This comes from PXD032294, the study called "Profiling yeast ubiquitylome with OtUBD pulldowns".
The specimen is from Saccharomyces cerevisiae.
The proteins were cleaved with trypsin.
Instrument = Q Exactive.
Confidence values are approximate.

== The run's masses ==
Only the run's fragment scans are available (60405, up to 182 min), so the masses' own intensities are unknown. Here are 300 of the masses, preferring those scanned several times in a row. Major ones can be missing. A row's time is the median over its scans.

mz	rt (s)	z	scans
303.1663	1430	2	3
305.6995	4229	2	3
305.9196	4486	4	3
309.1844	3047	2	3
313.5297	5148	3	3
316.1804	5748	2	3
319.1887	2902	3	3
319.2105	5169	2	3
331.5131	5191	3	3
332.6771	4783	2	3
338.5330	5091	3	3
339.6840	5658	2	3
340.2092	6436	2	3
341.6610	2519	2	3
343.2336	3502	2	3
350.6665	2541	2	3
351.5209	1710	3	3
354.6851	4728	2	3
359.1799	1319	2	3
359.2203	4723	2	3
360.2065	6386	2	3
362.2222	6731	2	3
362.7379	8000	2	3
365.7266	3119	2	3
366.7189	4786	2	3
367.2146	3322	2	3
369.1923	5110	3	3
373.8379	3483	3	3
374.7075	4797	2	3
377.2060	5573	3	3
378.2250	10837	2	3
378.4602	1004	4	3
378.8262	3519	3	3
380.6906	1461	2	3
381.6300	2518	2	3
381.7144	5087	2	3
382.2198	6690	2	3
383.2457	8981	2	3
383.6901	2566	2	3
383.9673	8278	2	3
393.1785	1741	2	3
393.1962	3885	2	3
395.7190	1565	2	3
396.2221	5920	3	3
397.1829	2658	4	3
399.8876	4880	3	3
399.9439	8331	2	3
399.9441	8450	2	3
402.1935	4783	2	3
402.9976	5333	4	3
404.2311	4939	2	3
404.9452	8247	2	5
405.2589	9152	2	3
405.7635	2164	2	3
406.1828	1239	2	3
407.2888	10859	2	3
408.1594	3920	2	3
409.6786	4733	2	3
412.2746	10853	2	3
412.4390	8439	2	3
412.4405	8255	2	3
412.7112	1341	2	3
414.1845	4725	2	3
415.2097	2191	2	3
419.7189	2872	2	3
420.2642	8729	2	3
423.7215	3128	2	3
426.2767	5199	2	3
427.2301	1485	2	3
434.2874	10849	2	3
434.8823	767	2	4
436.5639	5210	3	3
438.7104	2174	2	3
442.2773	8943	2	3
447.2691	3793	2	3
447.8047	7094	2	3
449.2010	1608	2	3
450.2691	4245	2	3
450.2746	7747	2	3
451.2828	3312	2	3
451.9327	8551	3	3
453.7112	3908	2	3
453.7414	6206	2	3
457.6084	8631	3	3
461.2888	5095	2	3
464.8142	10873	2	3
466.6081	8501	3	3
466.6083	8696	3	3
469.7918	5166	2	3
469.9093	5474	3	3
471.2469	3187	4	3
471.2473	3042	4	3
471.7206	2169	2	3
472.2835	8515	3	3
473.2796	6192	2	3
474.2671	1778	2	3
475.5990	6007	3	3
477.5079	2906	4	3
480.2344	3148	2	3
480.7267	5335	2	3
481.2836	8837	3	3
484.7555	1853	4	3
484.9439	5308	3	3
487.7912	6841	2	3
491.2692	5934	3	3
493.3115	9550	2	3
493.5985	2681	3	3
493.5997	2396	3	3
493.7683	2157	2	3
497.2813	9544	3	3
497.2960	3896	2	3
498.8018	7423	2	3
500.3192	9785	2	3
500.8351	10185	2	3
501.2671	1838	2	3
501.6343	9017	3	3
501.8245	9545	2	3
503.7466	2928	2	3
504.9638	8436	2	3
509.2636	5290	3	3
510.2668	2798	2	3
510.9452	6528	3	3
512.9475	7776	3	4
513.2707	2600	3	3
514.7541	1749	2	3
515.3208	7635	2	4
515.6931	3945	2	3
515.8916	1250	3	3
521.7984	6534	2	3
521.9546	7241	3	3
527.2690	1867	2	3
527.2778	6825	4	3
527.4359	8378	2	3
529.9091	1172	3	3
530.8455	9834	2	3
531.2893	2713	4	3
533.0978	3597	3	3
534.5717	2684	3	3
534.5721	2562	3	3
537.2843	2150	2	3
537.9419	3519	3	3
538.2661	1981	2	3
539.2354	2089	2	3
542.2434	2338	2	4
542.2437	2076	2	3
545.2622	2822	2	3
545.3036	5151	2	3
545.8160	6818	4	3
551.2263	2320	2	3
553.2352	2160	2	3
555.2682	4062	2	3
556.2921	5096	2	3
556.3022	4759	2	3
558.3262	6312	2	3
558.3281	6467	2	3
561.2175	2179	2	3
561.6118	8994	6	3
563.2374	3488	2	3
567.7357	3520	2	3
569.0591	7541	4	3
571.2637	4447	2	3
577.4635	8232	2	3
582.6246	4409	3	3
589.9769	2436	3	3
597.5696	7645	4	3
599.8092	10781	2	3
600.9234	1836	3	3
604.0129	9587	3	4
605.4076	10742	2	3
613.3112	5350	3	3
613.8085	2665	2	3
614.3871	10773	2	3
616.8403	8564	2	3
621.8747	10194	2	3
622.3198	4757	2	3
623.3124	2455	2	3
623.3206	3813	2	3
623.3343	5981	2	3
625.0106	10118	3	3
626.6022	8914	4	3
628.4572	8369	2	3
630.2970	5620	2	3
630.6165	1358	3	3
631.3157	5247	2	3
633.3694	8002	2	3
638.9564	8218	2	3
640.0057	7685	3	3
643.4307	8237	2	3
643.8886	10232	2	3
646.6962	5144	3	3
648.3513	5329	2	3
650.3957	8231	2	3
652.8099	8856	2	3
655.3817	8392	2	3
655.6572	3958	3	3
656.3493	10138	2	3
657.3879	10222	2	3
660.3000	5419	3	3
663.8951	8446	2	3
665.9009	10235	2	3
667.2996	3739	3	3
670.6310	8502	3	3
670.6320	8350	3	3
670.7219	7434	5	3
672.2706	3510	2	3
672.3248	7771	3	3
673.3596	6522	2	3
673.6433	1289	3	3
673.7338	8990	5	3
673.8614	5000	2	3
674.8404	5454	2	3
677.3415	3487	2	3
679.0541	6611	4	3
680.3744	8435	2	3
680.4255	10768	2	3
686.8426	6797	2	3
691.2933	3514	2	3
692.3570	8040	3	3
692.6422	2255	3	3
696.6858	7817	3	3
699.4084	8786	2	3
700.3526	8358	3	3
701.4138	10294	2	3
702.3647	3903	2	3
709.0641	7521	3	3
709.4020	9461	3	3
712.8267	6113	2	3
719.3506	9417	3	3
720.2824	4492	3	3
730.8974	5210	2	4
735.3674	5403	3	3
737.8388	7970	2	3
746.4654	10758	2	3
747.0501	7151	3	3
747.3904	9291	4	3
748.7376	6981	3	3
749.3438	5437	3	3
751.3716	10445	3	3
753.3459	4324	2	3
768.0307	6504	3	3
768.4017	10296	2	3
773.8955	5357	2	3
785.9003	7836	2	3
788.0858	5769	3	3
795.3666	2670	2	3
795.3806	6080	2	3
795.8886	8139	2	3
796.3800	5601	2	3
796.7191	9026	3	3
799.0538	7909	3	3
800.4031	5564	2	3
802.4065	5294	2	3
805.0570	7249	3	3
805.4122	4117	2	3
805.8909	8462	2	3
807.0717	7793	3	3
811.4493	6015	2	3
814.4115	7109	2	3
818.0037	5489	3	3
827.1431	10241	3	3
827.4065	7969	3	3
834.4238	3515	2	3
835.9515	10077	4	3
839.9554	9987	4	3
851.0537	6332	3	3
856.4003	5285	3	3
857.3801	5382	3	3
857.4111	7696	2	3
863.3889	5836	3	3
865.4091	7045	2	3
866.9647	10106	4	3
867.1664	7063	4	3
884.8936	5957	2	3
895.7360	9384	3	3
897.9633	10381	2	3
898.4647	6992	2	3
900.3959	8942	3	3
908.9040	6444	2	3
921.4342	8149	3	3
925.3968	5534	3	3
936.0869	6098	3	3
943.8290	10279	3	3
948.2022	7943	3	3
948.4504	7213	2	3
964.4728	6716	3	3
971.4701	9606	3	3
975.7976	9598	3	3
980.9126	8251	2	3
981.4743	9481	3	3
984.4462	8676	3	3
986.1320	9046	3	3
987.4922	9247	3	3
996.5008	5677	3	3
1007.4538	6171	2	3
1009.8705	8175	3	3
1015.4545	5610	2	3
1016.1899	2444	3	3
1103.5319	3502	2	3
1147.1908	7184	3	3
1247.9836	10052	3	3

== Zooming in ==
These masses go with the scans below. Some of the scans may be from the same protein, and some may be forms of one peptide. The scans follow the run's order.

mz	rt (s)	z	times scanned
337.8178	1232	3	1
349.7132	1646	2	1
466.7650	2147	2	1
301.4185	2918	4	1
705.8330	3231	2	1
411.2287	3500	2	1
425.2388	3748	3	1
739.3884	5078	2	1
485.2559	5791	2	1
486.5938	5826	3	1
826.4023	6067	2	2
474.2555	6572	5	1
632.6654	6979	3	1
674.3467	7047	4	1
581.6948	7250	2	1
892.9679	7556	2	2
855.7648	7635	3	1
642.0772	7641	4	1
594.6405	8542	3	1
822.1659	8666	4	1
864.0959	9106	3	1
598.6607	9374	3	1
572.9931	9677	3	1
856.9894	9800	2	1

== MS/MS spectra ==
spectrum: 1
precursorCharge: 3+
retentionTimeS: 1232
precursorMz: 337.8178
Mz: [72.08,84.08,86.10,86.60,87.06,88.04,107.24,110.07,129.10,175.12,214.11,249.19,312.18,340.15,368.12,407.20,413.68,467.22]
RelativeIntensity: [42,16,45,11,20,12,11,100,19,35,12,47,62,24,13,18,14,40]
Assigned peaks:
mz,ion
175.12,y1
312.18,y2
214.11,y3^2+
340.15,y5^2+
413.68,y6^2+
87.06,a1
88.04,immonium D
110.07,immonium H
ID: NAFHDDHR, almost certain, 99%
Source protein: Protein SUR7 (SUR7, P54003)

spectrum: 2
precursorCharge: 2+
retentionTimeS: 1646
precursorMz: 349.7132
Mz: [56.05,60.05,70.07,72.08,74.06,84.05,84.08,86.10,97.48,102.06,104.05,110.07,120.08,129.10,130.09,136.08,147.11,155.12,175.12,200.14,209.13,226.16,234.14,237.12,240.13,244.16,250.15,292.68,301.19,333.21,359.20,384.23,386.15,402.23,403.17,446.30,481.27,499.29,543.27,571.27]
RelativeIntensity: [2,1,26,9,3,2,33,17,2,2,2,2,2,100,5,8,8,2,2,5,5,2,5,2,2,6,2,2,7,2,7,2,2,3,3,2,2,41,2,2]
Assigned peaks:
mz,ion
147.11,y1
384.23,b4
481.27,b5
129.10,y1-H2O
130.09,y1-NH3
200.14,y2-H2O
70.07,immonium P
72.08,immonium V
84.08,immonium K-NH3
86.10,immonium L/I
ID: NGVIPAK, less likely, 35%
Source protein: Uncharacterized protein YJL132W (YJL132W, P47014), if the peptide is right

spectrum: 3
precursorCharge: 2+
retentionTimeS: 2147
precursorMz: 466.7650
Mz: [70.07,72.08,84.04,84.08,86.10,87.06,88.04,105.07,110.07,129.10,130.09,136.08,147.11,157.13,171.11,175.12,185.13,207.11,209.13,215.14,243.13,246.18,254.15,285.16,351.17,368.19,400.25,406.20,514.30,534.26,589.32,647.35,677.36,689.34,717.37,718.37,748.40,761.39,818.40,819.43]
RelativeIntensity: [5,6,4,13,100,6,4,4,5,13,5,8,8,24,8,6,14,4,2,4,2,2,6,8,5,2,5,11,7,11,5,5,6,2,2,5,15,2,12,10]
Assigned peaks: no ion series assigned
ID: unknown

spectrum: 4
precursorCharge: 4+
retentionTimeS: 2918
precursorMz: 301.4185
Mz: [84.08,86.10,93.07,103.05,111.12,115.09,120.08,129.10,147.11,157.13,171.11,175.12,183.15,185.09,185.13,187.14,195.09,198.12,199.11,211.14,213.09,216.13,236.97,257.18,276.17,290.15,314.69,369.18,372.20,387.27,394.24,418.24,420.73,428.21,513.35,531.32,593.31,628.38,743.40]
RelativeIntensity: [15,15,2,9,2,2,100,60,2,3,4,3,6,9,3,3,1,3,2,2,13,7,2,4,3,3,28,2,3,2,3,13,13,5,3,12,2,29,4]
Assigned peaks:
mz,ion
290.15,y2
418.24,y3
531.32,y4
628.38,y5
314.69,y5^2+
743.40,y6
372.20,y6^2+
420.73,y7^2+
183.15,int(PL-CO)
185.09,int(PD-CO)
198.12,int(SK-H2O)
211.14,int(PL)
213.09,int(PD)
216.13,int(SK)
428.21,int(SKPD)
84.08,immonium K-NH3
86.10,immonium L/I
120.08,immonium F
ID: FSKPDPLKRD, almost certain, 99%
Source protein: Phosphatidylinositol-3-phosphatase SAC1 (SAC1, P32368)

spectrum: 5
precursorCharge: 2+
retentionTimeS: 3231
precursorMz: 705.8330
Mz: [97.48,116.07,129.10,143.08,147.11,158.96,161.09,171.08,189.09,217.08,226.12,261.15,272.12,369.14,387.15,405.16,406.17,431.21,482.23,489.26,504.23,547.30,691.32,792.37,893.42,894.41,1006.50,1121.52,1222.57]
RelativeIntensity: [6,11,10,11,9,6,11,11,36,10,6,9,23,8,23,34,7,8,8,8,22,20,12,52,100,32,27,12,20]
Assigned peaks:
mz,ion
147.11,y1
261.15,y2
489.26,y4
691.32,y6
792.37,y7
893.42,y8
1006.50,y9
1121.52,y10
1222.57,y11
189.09,b2
405.16,b4
129.10,y1-H2O
171.08,b2-H2O
272.12,b3-H2O
387.15,b4-H2O
161.09,a2
217.08,int(TD)
431.21,int(TTDI)
ID: STTDITTSDDLNK, almost certain, 99%
Source protein: General transcription and DNA repair factor IIH subunit TFB2 (TFB2, Q02939)

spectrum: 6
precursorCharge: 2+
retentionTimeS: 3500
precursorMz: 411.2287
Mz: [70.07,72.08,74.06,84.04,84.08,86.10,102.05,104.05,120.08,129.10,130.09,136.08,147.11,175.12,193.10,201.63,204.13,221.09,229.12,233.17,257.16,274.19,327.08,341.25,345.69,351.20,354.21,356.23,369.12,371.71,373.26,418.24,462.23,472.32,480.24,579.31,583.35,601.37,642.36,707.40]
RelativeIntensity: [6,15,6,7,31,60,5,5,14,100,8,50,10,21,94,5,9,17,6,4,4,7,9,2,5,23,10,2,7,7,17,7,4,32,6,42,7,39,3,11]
Assigned peaks:
mz,ion
175.12,y1
274.19,y2
373.26,y3
472.32,y4
601.37,y5
221.09,b2
257.16,y2-NH3
356.23,y3-NH3
583.35,y5-H2O
193.10,a2
229.12,int(EV)
72.08,immonium V
84.04,immonium E-H2O
102.05,immonium E
136.08,immonium Y
ID: GYEVVVR, almost certain, 99%
Source protein: Retrograde regulation protein 2 (RTG2, P32608)
Probably mixed in: IKVEFGK (2+, m/z 410.75): y1 147.11, y2 204.13, b3 341.25, y3 351.20, y4 480.24, y5 579.31, y6 707.40

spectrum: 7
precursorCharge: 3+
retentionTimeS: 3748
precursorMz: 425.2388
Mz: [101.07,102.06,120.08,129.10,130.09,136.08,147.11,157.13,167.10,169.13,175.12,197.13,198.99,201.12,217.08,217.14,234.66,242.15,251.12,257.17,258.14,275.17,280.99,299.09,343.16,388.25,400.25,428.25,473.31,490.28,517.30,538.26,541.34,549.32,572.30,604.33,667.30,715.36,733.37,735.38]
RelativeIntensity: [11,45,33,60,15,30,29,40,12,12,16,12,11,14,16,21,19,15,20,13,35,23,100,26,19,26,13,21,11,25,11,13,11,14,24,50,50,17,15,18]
Assigned peaks:
mz,ion
147.11,y1
275.17,y2
388.25,y3
517.30,y4
604.33,y5
733.37,y6
428.25,b4
541.34,b5
129.10,y1-H2O
130.09,y1-NH3
258.14,y2-NH3
715.36,y6-H2O
572.30,y10-NH3^2+
400.25,a4
101.07,immonium Q
102.06,immonium E
ID: IKDALESEIQK, almost certain, 99%
Source protein: Signal recognition particle receptor subunit beta (SRP102, P36057)

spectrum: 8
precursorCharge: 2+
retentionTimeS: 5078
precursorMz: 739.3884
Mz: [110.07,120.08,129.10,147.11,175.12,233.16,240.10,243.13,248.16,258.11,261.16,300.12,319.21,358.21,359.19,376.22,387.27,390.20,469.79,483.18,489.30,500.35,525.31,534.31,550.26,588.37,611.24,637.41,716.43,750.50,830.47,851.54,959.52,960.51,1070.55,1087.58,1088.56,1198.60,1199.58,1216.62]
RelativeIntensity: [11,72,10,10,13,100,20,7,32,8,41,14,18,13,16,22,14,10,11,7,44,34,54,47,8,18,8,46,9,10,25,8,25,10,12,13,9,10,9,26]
Assigned peaks: no ion series assigned
ID: not identified

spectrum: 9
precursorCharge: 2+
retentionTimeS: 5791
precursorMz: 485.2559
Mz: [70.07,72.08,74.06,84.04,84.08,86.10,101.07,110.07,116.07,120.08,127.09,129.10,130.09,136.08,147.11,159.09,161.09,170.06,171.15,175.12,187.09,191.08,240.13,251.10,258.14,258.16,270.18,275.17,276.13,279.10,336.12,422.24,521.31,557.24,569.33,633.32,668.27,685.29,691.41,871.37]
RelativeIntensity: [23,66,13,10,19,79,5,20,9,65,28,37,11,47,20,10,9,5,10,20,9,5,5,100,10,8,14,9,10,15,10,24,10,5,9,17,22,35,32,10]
Assigned peaks:
mz,ion
147.11,y1
275.17,y2
422.24,y3
521.31,y4
691.41,y6
279.10,b2
336.12,b3
129.10,y1-H2O
130.09,y1-NH3
258.14,y2-NH3
251.10,a2
270.18,int(GLV)
276.13,int(FQ)
72.08,immonium V
84.04,immonium Q-NH3
84.08,immonium K-NH3
86.10,immonium L/I
101.07,immonium Q
120.08,immonium F
136.08,immonium Y
ID: DYGLVFQK, almost certain, 99%
Source protein: General transcription and DNA repair factor IIH subunit TFB2 (TFB2, Q02939)

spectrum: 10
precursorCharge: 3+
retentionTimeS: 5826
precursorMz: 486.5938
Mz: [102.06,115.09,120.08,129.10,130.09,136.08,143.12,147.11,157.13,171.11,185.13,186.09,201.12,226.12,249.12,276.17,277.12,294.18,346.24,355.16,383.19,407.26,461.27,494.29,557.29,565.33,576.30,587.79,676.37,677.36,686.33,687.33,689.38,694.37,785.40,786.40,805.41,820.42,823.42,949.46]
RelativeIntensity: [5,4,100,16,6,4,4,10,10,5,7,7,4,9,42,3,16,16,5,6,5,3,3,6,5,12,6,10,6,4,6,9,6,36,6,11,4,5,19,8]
Assigned peaks:
mz,ion
147.11,y1
346.24,y3
461.27,y4
576.30,y5
689.38,y6
820.42,y7
949.46,y8
587.79,y10^2+
171.11,b2
129.10,y1-H2O
130.09,y1-NH3
143.12,a2
102.06,immonium E
ID: IGIPQEMIDDAKK, almost certain, 99%
Source protein: Retrograde regulation protein 2 (RTG2, P32608)

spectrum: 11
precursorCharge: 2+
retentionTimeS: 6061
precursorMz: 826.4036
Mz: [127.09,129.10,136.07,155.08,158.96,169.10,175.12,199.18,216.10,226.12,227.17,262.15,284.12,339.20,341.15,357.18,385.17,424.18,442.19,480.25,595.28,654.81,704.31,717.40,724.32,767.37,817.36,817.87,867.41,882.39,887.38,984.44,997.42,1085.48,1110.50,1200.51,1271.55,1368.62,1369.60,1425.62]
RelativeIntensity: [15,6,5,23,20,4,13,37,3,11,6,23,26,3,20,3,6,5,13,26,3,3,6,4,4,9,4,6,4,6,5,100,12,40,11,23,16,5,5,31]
Assigned peaks:
mz,ion
175.12,y1
480.25,y4
595.28,y5
724.32,y6
887.38,y7
984.44,y8
1085.48,y9
1200.51,y10
1271.55,y11
1368.62,y12
1425.62,y13
227.17,b2
704.31,y13-H2O^2+
199.18,a2
127.09,int(GP-CO)
155.08,int(GP)
169.10,int(PA)
226.12,int(GPA)
284.12,int(PAD)
339.20,int(IGPA)
341.15,int(GPAD)
385.17,int(PADT)
136.07,immonium Y
ID: IIGPADTPYEDGTFR, almost certain, 99%
Source protein: Ubiquitin-conjugating enzyme E2 2 (RAD6, P06104)

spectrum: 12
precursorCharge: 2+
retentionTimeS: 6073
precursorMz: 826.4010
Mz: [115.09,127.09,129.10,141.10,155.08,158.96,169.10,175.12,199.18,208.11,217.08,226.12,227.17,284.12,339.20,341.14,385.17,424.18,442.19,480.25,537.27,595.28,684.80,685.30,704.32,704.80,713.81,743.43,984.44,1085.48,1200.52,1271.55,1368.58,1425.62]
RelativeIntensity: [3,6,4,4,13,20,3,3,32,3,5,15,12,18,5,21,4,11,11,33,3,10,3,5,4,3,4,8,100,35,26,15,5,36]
The same precursor as scan 11 and at about the same time. Shared peaks include scan 11's y1, y4, y5, y8, y9, y10, y11 and y13.
Assigned peaks:
mz,ion
175.12,y1
480.25,y4
595.28,y5
984.44,y8
1085.48,y9
1200.52,y10
1271.55,y11
1368.58,y12
684.80,y12^2+
1425.62,y13
227.17,b2
704.80,y13-NH3^2+
199.18,a2
127.09,int(GP-CO)
141.10,int(PA-CO)
155.08,int(GP)
169.10,int(PA)
217.08,int(DT)
226.12,int(GPA)
284.12,int(PAD)
339.20,int(IGPA)
341.14,int(GPAD)
385.17,int(PADT)
685.30,y12^2+ isotope
ID: IIGPADTPYEDGTFR, almost certain, 99%
Source protein: Ubiquitin-conjugating enzyme E2 2 (RAD6, P06104)

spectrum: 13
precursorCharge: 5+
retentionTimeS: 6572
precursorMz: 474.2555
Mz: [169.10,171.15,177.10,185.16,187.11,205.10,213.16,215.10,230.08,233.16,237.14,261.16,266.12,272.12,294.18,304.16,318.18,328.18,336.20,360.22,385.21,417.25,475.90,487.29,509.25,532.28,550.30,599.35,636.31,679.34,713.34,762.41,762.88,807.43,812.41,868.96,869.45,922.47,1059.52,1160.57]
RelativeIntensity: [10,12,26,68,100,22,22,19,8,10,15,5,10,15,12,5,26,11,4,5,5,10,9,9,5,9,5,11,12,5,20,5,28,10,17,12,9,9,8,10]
Assigned peaks:
mz,ion
294.18,y2
550.30,y4
679.34,y5
807.43,y6
922.47,y7
1059.52,y8
1160.57,y9
713.34,y11^2+
475.90,y11^3+
762.88,y12^2+
812.41,y13^2+
868.96,y14^2+
213.16,b2
328.18,b3
636.31,y10-NH3^2+
185.16,a2
177.10,int(GF-CO)
187.11,int(VD-CO)
205.10,int(GF)
215.10,int(VD)
233.16,int(FL-CO)
237.14,int(VH)
261.16,int(FL)
266.12,int(HQ)
272.12,int(DVG)
304.16,int(VGF)
318.18,int(GFL)
336.20,int(VVH)
417.25,int(VGFL)
ID: LVDVGFLVVHQTHDKEQQFK, almost certain, 99%
Source protein: Phosphatidylinositol-3-phosphatase SAC1 (SAC1, P32368)

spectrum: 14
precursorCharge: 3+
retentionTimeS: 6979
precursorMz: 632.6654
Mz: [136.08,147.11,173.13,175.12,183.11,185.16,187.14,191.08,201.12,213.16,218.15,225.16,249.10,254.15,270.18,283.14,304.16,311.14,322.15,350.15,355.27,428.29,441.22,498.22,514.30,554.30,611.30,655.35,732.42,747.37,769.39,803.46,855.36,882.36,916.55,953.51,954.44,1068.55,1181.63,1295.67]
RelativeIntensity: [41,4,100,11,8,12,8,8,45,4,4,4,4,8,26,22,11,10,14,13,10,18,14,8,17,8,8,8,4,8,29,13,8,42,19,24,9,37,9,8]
Assigned peaks:
mz,ion
175.12,y1
304.16,y2
441.22,y3
554.30,y4
655.35,y5
769.39,y6
953.51,y8
1068.55,y9
1181.63,y10
1295.67,y11
201.12,b2
183.11,b2-H2O
173.13,a2
185.16,int(VL-CO)
213.16,int(VL)
ID: TVLSAENLDALNTLHER, almost certain, 99%
Source protein: Putative mitochondrial carnitine O-acetyltransferase (YAT1, P80235)

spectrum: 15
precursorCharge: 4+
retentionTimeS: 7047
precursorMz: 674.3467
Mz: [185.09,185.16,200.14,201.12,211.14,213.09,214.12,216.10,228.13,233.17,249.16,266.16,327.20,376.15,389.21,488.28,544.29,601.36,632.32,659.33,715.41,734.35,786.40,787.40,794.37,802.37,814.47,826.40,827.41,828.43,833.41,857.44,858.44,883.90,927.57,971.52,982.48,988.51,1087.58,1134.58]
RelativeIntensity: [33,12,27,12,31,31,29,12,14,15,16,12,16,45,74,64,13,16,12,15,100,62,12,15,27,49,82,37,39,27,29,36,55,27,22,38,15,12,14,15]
Assigned peaks:
mz,ion
389.21,y3
488.28,y4
601.36,y5
715.41,y6
814.47,y7
927.57,y8
266.16,b2
659.33,b10^2+
802.37,b13^2+
883.90,b14^2+
327.20,int(LVN)
ID: KHFDQQKELYGDNYLVNLVNQK with an M+1 precursor, highly likely, 90%
Source protein: Phosphatidylinositol-3-phosphatase SAC1 (SAC1, P32368)

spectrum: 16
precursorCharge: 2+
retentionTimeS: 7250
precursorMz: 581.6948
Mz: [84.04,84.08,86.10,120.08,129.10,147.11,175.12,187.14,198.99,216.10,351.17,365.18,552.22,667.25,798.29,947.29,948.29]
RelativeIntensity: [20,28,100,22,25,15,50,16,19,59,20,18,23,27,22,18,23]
Assigned peaks:
mz,ion
175.12,y1
552.22,y4
667.25,y5
798.29,y6
947.29,y7
216.10,b2
86.10,immonium L/I
ID: TNC[+45.9877]MDC[+45.9877]LDR, almost certain, 99%
Source protein: Phosphatidylinositol-3-phosphatase SAC1 (SAC1, P32368)

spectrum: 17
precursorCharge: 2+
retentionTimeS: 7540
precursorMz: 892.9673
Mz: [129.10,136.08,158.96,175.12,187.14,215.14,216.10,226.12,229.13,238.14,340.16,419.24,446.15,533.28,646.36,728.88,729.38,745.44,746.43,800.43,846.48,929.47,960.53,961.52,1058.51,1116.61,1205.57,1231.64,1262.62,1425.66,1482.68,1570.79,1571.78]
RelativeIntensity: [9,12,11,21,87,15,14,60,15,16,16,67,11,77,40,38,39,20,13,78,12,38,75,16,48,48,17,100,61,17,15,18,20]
Assigned peaks: no ion series assigned
ID: unidentified

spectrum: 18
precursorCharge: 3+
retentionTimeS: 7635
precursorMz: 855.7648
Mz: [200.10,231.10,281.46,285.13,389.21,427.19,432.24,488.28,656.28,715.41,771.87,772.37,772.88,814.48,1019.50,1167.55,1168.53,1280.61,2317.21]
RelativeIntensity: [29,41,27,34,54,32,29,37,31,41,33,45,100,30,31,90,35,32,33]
Assigned peaks:
mz,ion
389.21,y3
488.28,y4
715.41,y6
814.48,y7
285.13,b2
656.28,b5
ID: HFDQQKELYGDNYLVNLVNQK, highly likely, 90%
Source protein: Phosphatidylinositol-3-phosphatase SAC1 (SAC1, P32368)

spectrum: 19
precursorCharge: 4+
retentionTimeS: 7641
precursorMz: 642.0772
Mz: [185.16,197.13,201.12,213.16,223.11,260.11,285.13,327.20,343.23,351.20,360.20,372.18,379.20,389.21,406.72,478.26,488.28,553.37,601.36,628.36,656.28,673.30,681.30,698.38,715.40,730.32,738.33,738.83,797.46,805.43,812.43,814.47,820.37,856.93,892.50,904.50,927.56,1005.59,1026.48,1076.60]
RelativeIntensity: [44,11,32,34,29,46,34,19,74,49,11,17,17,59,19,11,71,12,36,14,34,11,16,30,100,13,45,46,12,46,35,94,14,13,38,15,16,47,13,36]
Same neutral mass as scan 18, at another charge and at about the same time. Shared peaks include that scan's b2, b5, y3, y4, y6 and y7.
Assigned peaks:
mz,ion
389.21,y3
488.28,y4
601.36,y5
715.40,y6
814.47,y7
927.56,y8
285.13,b2
656.28,b5
681.30,b11^2+
738.33,b12^2+
372.18,y3-NH3
698.38,y6-NH3
185.16,int(LV-CO)
213.16,int(LV)
327.20,int(LVN)
738.83,b12^2+ isotope
ID: HFDQQKELYGDNYLVNLVNQK, highly likely, 90%
Source protein: Phosphatidylinositol-3-phosphatase SAC1 (SAC1, P32368)

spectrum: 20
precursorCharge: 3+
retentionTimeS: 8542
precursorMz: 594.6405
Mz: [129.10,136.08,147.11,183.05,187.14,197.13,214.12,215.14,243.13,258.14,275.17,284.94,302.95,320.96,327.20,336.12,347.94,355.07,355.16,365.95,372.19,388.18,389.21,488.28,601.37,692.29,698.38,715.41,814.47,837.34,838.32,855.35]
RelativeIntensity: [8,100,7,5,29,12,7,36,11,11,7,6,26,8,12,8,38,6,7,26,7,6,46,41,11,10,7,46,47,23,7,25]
Compared with scan 18, the neutral mass is about 783.37 Da lighter. Recurring here: that scan's y3, y4, y6 and y7.
Assigned peaks:
mz,ion
147.11,y1
275.17,y2
389.21,y3
488.28,y4
601.37,y5
715.41,y6
814.47,y7
243.13,b2
692.29,b6
855.35,b7
129.10,y1-H2O
258.14,y2-NH3
372.19,y3-NH3
698.38,y6-NH3
388.18,b3-H2O
837.34,b7-H2O
838.32,b7-NH3
215.14,a2
214.12,int(VN)
327.20,int(LVN)
336.12,int(YGD)
136.08,immonium Y
ID: ELYGDNYLVNLVNQK, almost certain, 99%
Source protein: Phosphatidylinositol-3-phosphatase SAC1 (SAC1, P32368)

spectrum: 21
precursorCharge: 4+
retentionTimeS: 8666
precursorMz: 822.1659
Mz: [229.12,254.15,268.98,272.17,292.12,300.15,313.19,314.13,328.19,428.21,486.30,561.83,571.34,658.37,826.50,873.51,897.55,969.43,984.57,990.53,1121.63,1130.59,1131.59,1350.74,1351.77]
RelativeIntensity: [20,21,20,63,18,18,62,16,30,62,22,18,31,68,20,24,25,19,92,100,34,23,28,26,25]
Assigned peaks:
mz,ion
272.17,y2
486.30,y4
826.50,y7
897.55,y8
984.57,y9
1121.63,y10
1350.74,y13
990.53,y20^2+
313.19,b3
428.21,b4
1131.59,y23-H2O^2+
229.12,int(DI)
328.19,int(VDI)
ID: NVVDIFSDDDGKPSSSSLASAAHSANLITIPR with an M+1 precursor, highly likely, 90%
Source protein: Putative mitochondrial carnitine O-acetyltransferase (YAT1, P80235)

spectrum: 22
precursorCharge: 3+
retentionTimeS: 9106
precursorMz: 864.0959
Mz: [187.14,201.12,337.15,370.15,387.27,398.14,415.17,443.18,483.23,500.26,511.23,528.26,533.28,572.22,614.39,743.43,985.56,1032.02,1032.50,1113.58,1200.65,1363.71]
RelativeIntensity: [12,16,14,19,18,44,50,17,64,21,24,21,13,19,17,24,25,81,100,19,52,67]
Assigned peaks:
mz,ion
387.27,y3
614.39,y5
743.43,y6
985.56,y8
1200.65,y10
1363.71,y11
1032.02,y17^2+
415.17,b4
528.26,b5
398.14,b4-NH3
511.23,b5-NH3
500.26,a5
443.18,int(PESE)
572.22,int(PESEE)
ID: WGGNIPESEEKYSQELEQVVLR, highly likely, 90%
Source protein: Retrograde regulation protein 2 (RTG2, P32608)

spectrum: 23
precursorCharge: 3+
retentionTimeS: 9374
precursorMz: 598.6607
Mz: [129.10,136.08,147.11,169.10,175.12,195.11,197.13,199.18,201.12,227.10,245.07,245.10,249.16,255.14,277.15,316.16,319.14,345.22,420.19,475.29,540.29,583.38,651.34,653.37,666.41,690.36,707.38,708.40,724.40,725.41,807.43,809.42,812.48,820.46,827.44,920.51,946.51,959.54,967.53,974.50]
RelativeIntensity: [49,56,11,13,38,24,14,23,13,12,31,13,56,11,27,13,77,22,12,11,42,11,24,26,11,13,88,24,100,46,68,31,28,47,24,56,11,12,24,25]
Assigned peaks:
mz,ion
175.12,y1
345.22,y3
707.38,y6
820.46,y7
967.53,y8
540.29,b6
653.37,b7
827.44,b9
974.50,b10
690.36,y6-NH3
809.42,b9-H2O
946.51,a10
ID: ARPASGISSFLNTFGIR, highly likely, 90%
Source protein: E3 ubiquitin-protein ligase DMA2 (DMA2, P53924)

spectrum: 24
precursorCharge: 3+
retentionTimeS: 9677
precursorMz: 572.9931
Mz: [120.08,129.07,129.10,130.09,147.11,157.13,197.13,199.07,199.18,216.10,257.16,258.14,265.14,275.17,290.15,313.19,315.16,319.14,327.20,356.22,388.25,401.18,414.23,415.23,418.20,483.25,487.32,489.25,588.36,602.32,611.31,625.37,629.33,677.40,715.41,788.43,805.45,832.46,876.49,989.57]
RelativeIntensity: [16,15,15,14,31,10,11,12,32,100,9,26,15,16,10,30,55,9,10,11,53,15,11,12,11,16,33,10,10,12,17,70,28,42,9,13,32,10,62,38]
Assigned peaks:
mz,ion
147.11,y1
275.17,y2
388.25,y3
487.32,y4
677.40,y5
805.45,y6
876.49,y7
989.57,y8
216.10,b2
315.16,b3
414.23,b4
629.33,b6
129.10,y1-H2O
130.09,y1-NH3
257.16,y2-H2O
258.14,y2-NH3
788.43,y6-NH3
199.07,b2-NH3
611.31,b6-H2O
290.15,int(W[+3.9949]V)
313.19,int(NVV)
319.14,int(QW[+3.9949])
327.20,int(VVQ)
418.20,int(QW[+3.9949]V)
489.25,int(AQW[+3.9949]V)
ID: TNVVQSVLAQW[+3.9949]VLQK, highly likely, 90%
Source protein: Phosphatidylinositol-3-phosphatase SAC1 (SAC1, P32368)

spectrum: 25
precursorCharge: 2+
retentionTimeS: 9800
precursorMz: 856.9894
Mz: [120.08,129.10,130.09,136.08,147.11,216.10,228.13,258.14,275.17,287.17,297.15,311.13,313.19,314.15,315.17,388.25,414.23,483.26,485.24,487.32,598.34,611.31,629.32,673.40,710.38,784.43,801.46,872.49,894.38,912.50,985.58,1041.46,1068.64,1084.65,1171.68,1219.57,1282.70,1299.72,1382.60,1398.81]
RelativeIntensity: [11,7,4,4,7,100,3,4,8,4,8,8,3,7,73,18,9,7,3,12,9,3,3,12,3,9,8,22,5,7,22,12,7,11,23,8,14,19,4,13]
Against scan 24, this peptide measures about 3.99 Da lighter. Shared peaks include that scan's b2, b3, b4, b6, y1, y2, y3 and y4. Shifted by that mass: that scan's y5 to 673.40, y6 to 801.46, y7 to 872.49, y8 to 985.58.
Assigned peaks:
mz,ion
147.11,y1
275.17,y2
388.25,y3
487.32,y4
673.40,y5
801.46,y6
872.49,y7
985.58,y8
1084.65,y9
1171.68,y10
1299.72,y11
1398.81,y12
216.10,b2
315.17,b3
414.23,b4
629.32,b6
129.10,y1-H2O
130.09,y1-NH3
258.14,y2-NH3
784.43,y6-NH3
1282.70,y11-NH3
297.15,b3-H2O
611.31,b6-H2O
710.38,b7-H2O
287.17,a3
228.13,int(VQ)
313.19,int(NVV)
ID: TNVVQSVLAQWVLQK, almost certain, 99%
Source protein: Phosphatidylinositol-3-phosphatase SAC1 (SAC1, P32368)

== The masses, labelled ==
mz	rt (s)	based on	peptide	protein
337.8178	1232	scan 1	NAFHDDHR	SUR7
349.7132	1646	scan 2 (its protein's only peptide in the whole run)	NGVIPAK (only a guess)	YJL132W, if the peptide is right (rests on one peptide)
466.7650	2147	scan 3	no label	-
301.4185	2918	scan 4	FSKPDPLKRD	SAC1
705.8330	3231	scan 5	STTDITTSDDLNK	TFB2
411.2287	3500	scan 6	GYEVVVR	RTG2
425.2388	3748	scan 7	IKDALESEIQK	SRP102
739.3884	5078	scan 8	no label	-
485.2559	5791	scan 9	DYGLVFQK	TFB2
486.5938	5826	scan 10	IGIPQEMIDDAKK	RTG2
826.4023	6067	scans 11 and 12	IIGPADTPYEDGTFR	RAD6
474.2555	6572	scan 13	LVDVGFLVVHQTHDKEQQFK	SAC1
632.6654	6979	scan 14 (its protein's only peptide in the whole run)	TVLSAENLDALNTLHER	YAT1 (rests on one peptide)
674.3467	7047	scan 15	KHFDQQKELYGDNYLVNLVNQK with an M+1 precursor	SAC1
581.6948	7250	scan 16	TNC[+45.9877]MDC[+45.9877]LDR	SAC1
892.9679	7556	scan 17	no label	-
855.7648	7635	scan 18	HFDQQKELYGDNYLVNLVNQK	SAC1
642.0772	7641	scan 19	HFDQQKELYGDNYLVNLVNQK	SAC1
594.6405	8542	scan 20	ELYGDNYLVNLVNQK	SAC1
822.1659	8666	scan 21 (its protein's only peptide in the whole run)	NVVDIFSDDDGKPSSSSLASAAHSANLITIPR with an M+1 precursor	YAT1 (rests on one peptide)
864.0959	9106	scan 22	WGGNIPESEEKYSQELEQVVLR	RTG2
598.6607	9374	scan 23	ARPASGISSFLNTFGIR	DMA2
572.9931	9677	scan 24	TNVVQSVLAQW[+3.9949]VLQK	SAC1
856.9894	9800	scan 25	TNVVQSVLAQWVLQK	SAC1

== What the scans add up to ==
- Scans 4, 13, 15, 16, 18, 19, 20, 24 and 25: 7 peptides of Phosphatidylinositol-3-phosphatase SAC1 (SAC1, P32368). These scans cover residues 287-308, 390-413, 585-604 and 614-623 of its 623 residues.
- Scans 5 and 9: 2 peptides of General transcription and DNA repair factor IIH subunit TFB2 (TFB2, Q02939). These scans cover residues 255-262 and 314-326 of its 513 residues.
- Scans 6, 10 and 22: 3 peptides of Retrograde regulation protein 2 (RTG2, P32608). These scans cover residues 219-231, 443-464 and 539-545 of its 588 residues.
- Scans 14 and 21: 2 peptides of Putative mitochondrial carnitine O-acetyltransferase (YAT1, P80235). These scans cover residues 38-54 and 376-407 of its 687 residues.